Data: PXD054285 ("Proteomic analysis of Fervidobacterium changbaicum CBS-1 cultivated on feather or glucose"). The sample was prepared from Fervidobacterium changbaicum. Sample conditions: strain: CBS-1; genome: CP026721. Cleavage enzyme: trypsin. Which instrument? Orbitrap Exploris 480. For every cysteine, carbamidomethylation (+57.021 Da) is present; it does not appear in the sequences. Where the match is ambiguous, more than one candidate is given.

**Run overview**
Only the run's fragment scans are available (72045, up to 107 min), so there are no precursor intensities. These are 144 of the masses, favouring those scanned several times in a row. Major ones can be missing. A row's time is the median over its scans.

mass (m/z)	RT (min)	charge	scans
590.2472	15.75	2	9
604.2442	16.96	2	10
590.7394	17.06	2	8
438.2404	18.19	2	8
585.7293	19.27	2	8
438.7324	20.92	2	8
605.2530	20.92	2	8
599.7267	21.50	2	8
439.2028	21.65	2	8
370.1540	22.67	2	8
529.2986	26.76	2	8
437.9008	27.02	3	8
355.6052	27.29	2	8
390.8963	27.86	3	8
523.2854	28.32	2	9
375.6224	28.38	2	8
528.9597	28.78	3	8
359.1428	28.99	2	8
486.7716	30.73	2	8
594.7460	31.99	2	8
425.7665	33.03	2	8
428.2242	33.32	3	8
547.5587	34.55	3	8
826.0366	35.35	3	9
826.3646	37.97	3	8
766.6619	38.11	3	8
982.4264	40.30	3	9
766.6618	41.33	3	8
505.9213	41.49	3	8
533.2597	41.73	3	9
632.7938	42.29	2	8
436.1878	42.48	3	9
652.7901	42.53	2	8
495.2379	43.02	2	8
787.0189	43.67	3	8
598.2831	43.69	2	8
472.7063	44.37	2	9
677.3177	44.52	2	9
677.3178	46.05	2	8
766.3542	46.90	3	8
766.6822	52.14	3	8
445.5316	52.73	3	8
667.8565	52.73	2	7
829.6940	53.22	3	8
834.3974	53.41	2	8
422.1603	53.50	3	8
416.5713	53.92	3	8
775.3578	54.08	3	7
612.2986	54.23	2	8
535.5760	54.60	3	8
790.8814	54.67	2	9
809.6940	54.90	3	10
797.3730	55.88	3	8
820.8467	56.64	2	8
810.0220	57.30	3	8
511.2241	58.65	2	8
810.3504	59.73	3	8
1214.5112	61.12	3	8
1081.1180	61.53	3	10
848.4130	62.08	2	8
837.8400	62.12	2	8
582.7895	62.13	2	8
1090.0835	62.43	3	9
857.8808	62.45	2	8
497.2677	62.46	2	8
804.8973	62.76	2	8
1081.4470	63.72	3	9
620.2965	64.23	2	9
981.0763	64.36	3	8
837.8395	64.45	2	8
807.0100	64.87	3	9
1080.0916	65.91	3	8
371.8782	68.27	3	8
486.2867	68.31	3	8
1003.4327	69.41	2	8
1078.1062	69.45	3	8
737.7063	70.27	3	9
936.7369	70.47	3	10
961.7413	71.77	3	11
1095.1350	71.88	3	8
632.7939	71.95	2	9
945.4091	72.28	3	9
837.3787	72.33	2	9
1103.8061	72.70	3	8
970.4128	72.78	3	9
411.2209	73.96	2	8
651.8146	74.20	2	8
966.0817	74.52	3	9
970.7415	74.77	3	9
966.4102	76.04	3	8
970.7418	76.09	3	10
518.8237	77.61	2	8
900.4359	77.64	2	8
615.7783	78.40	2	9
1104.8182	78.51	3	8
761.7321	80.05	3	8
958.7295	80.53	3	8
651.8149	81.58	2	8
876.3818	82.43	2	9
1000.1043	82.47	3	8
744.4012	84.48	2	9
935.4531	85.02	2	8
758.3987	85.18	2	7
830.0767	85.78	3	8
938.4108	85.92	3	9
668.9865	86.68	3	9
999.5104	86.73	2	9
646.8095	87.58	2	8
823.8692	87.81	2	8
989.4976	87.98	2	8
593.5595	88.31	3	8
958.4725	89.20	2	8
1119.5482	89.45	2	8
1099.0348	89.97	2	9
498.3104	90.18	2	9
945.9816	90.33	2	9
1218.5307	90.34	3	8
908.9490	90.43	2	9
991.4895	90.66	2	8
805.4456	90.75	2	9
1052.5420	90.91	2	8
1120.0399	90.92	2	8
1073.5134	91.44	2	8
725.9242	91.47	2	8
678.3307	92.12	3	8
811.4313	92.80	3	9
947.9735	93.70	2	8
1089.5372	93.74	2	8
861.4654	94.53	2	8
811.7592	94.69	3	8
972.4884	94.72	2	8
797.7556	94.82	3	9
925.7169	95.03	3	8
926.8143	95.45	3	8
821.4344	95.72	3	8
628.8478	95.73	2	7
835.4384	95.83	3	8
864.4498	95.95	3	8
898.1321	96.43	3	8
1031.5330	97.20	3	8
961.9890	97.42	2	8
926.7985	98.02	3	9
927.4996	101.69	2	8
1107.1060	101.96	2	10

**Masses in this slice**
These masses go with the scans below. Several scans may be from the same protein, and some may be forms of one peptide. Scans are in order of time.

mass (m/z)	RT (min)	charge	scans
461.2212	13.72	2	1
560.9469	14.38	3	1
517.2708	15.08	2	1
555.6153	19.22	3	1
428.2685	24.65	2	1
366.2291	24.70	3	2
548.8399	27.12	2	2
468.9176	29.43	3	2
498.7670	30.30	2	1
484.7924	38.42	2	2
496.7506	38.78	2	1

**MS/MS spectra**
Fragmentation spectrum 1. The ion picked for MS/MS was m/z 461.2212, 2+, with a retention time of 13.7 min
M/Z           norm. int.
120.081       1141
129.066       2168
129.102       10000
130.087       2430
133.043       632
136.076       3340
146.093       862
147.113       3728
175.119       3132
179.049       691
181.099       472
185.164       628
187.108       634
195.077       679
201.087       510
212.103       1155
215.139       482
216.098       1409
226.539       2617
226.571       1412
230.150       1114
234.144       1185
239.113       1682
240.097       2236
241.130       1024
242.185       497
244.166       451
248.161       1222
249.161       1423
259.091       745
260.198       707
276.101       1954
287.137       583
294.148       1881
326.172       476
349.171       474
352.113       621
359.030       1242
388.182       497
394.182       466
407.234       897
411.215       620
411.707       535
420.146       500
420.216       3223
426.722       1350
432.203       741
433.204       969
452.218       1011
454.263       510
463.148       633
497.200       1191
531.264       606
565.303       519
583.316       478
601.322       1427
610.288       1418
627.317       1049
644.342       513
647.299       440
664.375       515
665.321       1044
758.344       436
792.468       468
Peak annotations:
129.102	y1-H2O
130.087	y1-NH3
147.113	y1
230.150	y2-CH4SO
239.113	b2-H2O
240.097	b2-NH3
294.148	y2
388.182	y6-H2O++
407.234	y3
452.218	precursor-H2O++
497.200	b4-H2O
601.322	y5-CH4SO
610.288	b5-H2O
647.299	y5-H2O
665.321	y5
Suggested sequence: QQEELM(ox)K (prob. 98%)
Protein: Membrane protein insertase YidC (yidC, A0ABX5QRQ3)

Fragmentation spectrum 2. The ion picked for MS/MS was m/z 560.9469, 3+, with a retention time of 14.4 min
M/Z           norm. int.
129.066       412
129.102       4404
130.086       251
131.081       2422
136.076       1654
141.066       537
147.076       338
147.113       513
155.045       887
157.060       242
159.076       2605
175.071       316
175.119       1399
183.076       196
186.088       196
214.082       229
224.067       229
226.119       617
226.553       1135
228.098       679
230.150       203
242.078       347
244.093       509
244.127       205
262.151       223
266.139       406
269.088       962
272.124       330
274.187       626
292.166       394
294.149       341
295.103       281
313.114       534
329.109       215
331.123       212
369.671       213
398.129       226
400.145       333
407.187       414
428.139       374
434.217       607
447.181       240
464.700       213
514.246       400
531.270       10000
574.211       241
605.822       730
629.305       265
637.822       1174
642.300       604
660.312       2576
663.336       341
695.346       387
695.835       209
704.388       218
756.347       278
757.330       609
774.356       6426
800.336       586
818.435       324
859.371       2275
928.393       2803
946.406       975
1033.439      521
Peak annotations:
129.102	y1-H2O
130.086	y1-NH3
136.076	Y immonium
147.113	y1
230.150	y2-CH4SO
292.166	b2
294.149	y2
407.187	b3
605.822	y10-CH4SO++
629.305	y10-NH3++
637.822	y10++
663.336	y11-CH4SO++
695.346	y11++
Suggested sequence: YKDPQKQQEELM(ox)K (prob. 90%)
Protein: Membrane protein insertase YidC (yidC, A0ABX5QRQ3)

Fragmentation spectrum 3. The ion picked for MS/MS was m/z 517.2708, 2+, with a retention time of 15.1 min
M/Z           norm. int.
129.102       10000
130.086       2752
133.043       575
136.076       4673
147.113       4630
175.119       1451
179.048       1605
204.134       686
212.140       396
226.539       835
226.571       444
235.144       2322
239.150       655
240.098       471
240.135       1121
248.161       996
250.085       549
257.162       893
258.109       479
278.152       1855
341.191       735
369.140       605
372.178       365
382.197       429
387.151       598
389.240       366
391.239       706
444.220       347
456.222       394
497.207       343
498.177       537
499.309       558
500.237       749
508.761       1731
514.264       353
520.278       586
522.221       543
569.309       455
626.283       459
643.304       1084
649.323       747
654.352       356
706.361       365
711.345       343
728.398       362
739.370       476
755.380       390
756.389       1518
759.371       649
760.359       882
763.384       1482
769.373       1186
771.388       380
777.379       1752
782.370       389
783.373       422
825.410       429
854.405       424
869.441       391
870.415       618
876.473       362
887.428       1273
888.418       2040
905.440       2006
Peak annotations:
129.102	y1-H2O
130.086	y1-NH3
147.113	y1
239.150	b2-H2O
240.098	internal QE-H2O
240.135	b2-NH3
257.162	b2
258.109	internal QE
278.152	y2
369.140	internal QEE-H2O
372.178	internal EEL
387.151	internal QEE
391.239	y3
444.220	b7++
500.237	internal QEEL
508.761	precursor-NH3++
514.264	b4
520.278	y4
626.283	b5-NH3
643.304	b5
649.323	y5
728.398	a6
739.370	b6-NH3
756.389	b6
759.371	y6-H2O
760.359	y6-NH3
777.379	y6
870.415	b7-NH3
887.428	b7
888.418	y7-NH3
905.440	y7
Suggested sequence: KQQEELMK (prob. 99%)
Protein: Membrane protein insertase YidC (yidC, A0ABX5QRQ3)

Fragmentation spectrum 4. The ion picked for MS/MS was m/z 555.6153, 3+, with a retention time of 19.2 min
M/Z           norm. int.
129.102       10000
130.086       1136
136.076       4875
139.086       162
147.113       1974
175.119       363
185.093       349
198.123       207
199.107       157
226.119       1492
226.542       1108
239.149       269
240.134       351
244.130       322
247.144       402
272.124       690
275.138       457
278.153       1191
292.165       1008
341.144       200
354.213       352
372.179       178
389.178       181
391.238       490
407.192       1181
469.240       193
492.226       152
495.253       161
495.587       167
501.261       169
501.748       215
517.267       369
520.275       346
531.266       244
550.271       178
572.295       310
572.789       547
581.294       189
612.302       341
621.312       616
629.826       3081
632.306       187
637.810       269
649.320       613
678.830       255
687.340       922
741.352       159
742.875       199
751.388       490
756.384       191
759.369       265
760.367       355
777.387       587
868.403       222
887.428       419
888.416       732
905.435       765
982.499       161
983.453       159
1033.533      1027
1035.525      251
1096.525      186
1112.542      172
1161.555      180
Against scan 2, this peptide measures about 15.99 Da lighter. Recurring here: scan 2's b2, b3 and y1. Shifted by that mass, divided by the ion's charge: that scan's y2 to 278.153, y10++ to 629.826, y11++ to 687.340.
Peak annotations:
129.102	y1-H2O
130.086	y1-NH3
136.076	Y immonium
147.113	y1
198.123	internal PQ-CO
226.119	internal PQ
244.130	internal KD
275.138	b2-NH3
278.153	y2
292.165	b2
341.144	internal DPQ
354.213	internal PQK
372.179	internal EEL
389.178	b3-H2O
391.238	y3
407.192	b3
469.240	internal KDPQ
501.261	y12+++
517.267	y8++
520.275	y4
572.295	y9-H2O++
572.789	y9-NH3++
581.294	y9++
621.312	y10-NH3++
629.826	y10++
632.306	b5
637.810	b10++
649.320	y5
678.830	y11-NH3++
687.340	y11++
742.875	y12-NH3++
751.388	y12++
759.369	y6-H2O
777.387	y6
887.428	y7-H2O
888.416	y7-NH3
905.435	y7
1033.533	y8
Suggested sequence: YKDPQKQQEELMK (prob. 99%)
Protein: Membrane protein insertase YidC (yidC, A0ABX5QRQ3)

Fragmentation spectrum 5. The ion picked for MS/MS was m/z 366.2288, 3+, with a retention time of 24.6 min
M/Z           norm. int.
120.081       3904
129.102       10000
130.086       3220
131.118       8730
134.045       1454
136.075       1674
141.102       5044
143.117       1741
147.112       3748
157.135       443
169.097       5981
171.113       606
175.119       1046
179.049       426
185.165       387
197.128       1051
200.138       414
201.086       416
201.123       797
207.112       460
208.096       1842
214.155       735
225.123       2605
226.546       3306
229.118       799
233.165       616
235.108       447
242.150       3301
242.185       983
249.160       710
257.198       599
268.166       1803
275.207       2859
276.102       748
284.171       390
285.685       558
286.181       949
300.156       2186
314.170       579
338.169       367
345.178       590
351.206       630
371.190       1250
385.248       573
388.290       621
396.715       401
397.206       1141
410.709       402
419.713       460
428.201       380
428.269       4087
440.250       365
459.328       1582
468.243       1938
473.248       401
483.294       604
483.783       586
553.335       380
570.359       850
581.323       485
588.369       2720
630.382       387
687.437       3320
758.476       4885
Peak annotations:
129.102	y1-H2O
130.086	y1-NH3
147.112	y1
214.155	a2
225.123	b2-NH3
242.150	b2
257.198	y2-H2O
268.166	internal PAV
275.207	y2
285.685	y5-H2O++
300.156	internal AVE
314.170	internal EAI
371.190	internal AVEA
388.290	y3
397.206	internal PAVE
428.269	y8++
459.328	y4
468.243	internal PAVEA
483.294	y9-H2O++
483.783	y9-NH3++
570.359	y5-H2O
588.369	y5
687.437	y6
758.476	y7
Suggested sequence: LQPAVEAIKK (prob. 99%)
Protein: Membrane protein insertase YidC (yidC, A0ABX5QRQ3)

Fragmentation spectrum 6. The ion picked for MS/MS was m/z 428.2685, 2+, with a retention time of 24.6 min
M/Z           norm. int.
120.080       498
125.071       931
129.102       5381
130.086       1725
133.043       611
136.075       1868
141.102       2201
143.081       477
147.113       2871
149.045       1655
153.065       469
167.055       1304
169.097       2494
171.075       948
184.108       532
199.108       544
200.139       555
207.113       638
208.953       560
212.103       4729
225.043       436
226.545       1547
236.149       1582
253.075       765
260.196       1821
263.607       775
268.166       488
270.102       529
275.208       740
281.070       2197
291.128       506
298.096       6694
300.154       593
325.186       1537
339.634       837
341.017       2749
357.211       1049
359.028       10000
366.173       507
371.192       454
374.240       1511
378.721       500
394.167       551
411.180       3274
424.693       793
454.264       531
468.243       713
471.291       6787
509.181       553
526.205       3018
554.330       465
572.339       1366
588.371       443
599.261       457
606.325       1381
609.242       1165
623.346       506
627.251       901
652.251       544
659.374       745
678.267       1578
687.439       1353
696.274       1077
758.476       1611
Against scan 5, the neutral mass is about 241.14 Da lighter. Shared peaks include that scan's y1, y2, y5, y6 and y7.
Peak annotations:
129.102	y1-H2O
130.086	y1-NH3
141.102	a2
147.113	y1
169.097	b2
268.166	b3
275.208	y2
468.243	b5
588.371	y5
687.439	y6
758.476	y7
Suggested sequence: PAVEAIKK (prob. 85%)
Protein: Membrane protein insertase YidC (yidC, A0ABX5QRQ3)

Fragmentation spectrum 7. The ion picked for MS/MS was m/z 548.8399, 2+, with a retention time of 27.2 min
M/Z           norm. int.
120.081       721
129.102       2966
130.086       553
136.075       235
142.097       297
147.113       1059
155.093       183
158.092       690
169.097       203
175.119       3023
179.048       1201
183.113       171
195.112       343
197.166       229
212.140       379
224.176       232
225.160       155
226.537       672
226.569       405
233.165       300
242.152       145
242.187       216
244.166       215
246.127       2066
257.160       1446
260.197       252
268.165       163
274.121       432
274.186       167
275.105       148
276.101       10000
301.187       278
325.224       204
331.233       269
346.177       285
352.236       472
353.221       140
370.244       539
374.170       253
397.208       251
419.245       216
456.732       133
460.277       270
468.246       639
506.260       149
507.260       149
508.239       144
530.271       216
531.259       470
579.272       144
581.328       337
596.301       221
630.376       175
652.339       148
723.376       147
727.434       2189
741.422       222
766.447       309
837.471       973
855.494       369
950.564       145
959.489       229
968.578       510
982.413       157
Peak annotations:
129.102	y1-H2O
130.086	y1-NH3
147.113	y1
224.176	b2-H2O
225.160	b2-NH3
242.187	b2
260.197	y2
268.165	internal PAV
331.233	y3
352.236	b3-H2O
353.221	b3-NH3
370.244	b3
397.208	internal PAVE
419.245	b8++
460.277	y4
468.246	internal PAVEA
581.328	internal PAVEAI
630.376	y6
727.434	y7
766.447	b7
855.494	y8
950.564	b9
968.578	y9
Suggested sequence: KLQPAVEAIK (prob. 99%)
Protein: Membrane protein insertase YidC (yidC, A0ABX5QRQ3)

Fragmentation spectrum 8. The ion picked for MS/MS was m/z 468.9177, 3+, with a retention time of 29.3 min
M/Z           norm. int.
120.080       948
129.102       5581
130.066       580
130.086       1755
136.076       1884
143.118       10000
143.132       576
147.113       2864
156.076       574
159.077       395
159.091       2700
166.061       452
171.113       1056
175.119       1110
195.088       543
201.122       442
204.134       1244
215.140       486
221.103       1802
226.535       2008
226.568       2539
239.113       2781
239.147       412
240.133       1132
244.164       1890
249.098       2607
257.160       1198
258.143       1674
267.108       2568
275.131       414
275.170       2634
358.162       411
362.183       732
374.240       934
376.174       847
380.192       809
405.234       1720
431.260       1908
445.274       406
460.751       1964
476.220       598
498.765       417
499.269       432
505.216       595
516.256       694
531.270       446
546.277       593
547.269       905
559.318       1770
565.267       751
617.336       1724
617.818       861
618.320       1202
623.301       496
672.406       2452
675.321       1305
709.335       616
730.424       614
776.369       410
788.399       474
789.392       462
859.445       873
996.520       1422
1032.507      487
Peak annotations:
129.102	y1-H2O
130.086	y1-NH3
143.118	a2
147.113	y1
159.091	W immonium
171.113	b2
215.140	internal IT
221.103	internal TH-H2O
239.113	internal TH
244.164	a3
249.098	internal HE-H2O
257.160	y2-H2O
258.143	y2-NH3
267.108	internal HE
275.170	y2
358.162	internal THH-H2O
362.183	internal HEL-H2O
374.240	y3
376.174	internal THH
380.192	internal HEL
431.260	y4
498.765	y8++
499.269	y8++ 13C
505.216	internal THHE
516.256	b9++
546.277	b5
617.336	y5
617.818	y10++
618.320	y10++ 13C
675.321	b6
730.424	y6
788.399	b7
996.520	y8
Suggested sequence: GITHHELWGVQK (prob. 99%)
Protein: Membrane protein insertase YidC (yidC, A0ABX5QRQ3)

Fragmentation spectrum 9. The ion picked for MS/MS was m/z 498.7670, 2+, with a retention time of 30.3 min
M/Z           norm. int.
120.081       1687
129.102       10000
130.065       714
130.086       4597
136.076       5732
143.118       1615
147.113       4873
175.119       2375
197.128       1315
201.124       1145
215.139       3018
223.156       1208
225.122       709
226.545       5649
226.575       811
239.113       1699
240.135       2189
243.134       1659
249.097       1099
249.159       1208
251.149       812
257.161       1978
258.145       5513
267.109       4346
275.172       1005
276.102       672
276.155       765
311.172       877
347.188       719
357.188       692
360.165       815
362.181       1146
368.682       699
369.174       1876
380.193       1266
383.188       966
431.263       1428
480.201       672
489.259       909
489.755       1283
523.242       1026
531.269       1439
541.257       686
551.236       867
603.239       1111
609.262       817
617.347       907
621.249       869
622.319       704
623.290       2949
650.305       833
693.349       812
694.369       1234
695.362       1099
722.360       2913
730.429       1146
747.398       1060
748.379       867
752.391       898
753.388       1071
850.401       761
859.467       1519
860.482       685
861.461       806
Relative to scan 8, this peptide measures about 408.21 Da lighter. Recurring here: scan 8's y1, y2, y4, y5 and y6. Shifted by that mass: that scan's b6 to 267.109 (b2 here), b7 to 380.193 (b3 here).
Peak annotations:
129.102	y1-H2O
130.086	y1-NH3
147.113	y1
239.113	a2
249.097	b2-H2O
257.161	y2-H2O
258.145	y2-NH3
267.109	b2
275.172	y2
362.181	b3-H2O
380.193	b3
431.263	y4
489.755	precursor-H2O++
617.347	y5
623.290	b5
694.369	a6
722.360	b6
730.429	y6
859.467	y7
Suggested sequence: HELWGVQK (prob. 99%)
Protein: Membrane protein insertase YidC (yidC, A0ABX5QRQ3)

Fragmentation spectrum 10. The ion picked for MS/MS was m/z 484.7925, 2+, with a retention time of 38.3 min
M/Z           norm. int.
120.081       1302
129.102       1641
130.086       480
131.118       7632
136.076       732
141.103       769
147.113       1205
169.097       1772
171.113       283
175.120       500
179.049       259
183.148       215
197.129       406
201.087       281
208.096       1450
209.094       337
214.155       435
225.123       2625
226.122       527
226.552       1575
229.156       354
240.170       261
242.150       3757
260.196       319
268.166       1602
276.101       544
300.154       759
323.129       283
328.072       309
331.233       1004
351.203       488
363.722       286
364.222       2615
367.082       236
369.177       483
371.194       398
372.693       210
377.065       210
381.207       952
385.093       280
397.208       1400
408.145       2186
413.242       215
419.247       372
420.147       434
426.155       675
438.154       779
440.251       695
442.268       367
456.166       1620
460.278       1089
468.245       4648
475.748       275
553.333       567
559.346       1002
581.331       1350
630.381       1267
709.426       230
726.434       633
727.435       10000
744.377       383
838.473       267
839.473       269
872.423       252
Relative to scan 5, this peptide measures about 128.09 Da lighter. Recurring here: scan 5's b2 and y1. Moved by the same mass: that scan's y3 to 260.196 (y2 here), y4 to 331.233 (y3 here), y5 to 460.278 (y4 here), y6 to 559.346 (y5 here), y7 to 630.381 (y6 here).
Peak annotations:
129.102	y1-H2O
130.086	y1-NH3
147.113	y1
214.155	a2
225.123	b2-NH3
242.150	b2
260.196	y2
268.166	internal PAV
300.154	internal AVE
331.233	y3
364.222	y7++
371.194	internal AVEA
397.208	internal PAVE
413.242	internal VEAI
419.247	y8-H2O++
442.268	y4-H2O
460.278	y4
468.245	internal PAVEA
559.346	y5
581.331	internal PAVEAI
630.381	y6
709.426	y7-H2O
727.435	y7
838.473	y8-NH3
839.473	y8-NH3 13C
Suggested sequence: LQPAVEAIK (prob. 99%)
Protein: Membrane protein insertase YidC (yidC, A0ABX5QRQ3)

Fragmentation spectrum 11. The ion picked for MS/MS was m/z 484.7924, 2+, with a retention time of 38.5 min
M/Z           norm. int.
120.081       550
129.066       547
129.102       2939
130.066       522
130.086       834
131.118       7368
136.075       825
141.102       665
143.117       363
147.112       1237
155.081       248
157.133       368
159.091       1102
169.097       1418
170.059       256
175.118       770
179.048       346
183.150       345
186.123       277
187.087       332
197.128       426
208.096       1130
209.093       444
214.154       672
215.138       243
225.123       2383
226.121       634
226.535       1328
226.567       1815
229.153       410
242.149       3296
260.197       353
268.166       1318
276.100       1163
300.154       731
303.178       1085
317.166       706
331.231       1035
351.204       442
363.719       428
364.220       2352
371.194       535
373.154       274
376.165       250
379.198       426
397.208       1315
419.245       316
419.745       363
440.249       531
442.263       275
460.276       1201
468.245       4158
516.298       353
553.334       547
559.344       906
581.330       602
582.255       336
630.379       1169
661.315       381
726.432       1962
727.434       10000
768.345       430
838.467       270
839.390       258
The same precursor as scan 10 and at about the same time. Shared peaks include scan 10's y1, y2, y3, y4, y5, y6, y7 and y7++.
Peak annotations:
129.102	y1-H2O
130.086	y1-NH3
147.112	y1
214.154	a2
225.123	b2-NH3
242.149	b2
260.197	y2
268.166	internal PAV
300.154	internal AVE
331.231	y3
364.220	y7++
371.194	internal AVEA
397.208	internal PAVE
419.245	y8-H2O++
442.263	y4-H2O
460.276	y4
468.245	internal PAVEA
559.344	y5
581.330	internal PAVEAI
630.379	y6
727.434	y7
838.467	y8-NH3
Suggested sequence: LQPAVEAIK (prob. 99%)
Protein: Membrane protein insertase YidC (yidC, A0ABX5QRQ3)

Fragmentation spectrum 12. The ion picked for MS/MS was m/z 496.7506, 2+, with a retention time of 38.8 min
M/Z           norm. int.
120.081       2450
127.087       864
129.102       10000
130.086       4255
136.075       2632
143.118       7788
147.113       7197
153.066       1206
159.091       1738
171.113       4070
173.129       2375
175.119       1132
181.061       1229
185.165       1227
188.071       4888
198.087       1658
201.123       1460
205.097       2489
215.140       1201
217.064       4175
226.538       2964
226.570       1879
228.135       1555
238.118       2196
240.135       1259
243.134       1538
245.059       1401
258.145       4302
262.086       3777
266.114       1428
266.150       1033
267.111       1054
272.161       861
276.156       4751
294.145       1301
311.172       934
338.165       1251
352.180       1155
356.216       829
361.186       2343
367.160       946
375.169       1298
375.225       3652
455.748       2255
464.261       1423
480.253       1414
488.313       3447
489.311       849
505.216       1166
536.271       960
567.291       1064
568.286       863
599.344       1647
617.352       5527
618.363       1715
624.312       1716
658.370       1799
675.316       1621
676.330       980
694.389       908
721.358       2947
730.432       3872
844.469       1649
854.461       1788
Peak annotations:
143.118	a2
159.091	W immonium
171.113	b2
205.097	y1
272.161	b3
338.165	b6++
675.316	b6
Suggested sequence: GITHHELW (prob. 35%); M(ox)LDEIIDK (prob. 25%)
Protein: Membrane protein insertase YidC (yidC, A0ABX5QRQ3), if the peptide is right

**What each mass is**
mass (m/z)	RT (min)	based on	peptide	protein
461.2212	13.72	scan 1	QQEELM(ox)K	yidC
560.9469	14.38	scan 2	YKDPQKQQEELM(ox)K	yidC
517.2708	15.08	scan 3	KQQEELMK	yidC
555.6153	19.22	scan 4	YKDPQKQQEELMK	yidC
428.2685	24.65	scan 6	PAVEAIKK	yidC
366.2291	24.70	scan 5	LQPAVEAIKK	yidC
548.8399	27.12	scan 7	KLQPAVEAIK	yidC
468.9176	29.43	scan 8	GITHHELWGVQK	yidC
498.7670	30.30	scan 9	HELWGVQK	yidC
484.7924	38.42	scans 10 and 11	LQPAVEAIK	yidC
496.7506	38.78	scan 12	GITHHELW (only a guess)	yidC, if the peptide is right

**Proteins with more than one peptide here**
- Scans 1, 2, 3, 4, 5, 6, 7, 8, 9, 10 and 11: 9 peptides of Membrane protein insertase YidC (yidC, A0ABX5QRQ3). These scans cover residues 281-291, 293-305 and 434-445 of its 448 residues. Scan 12 may belong here too.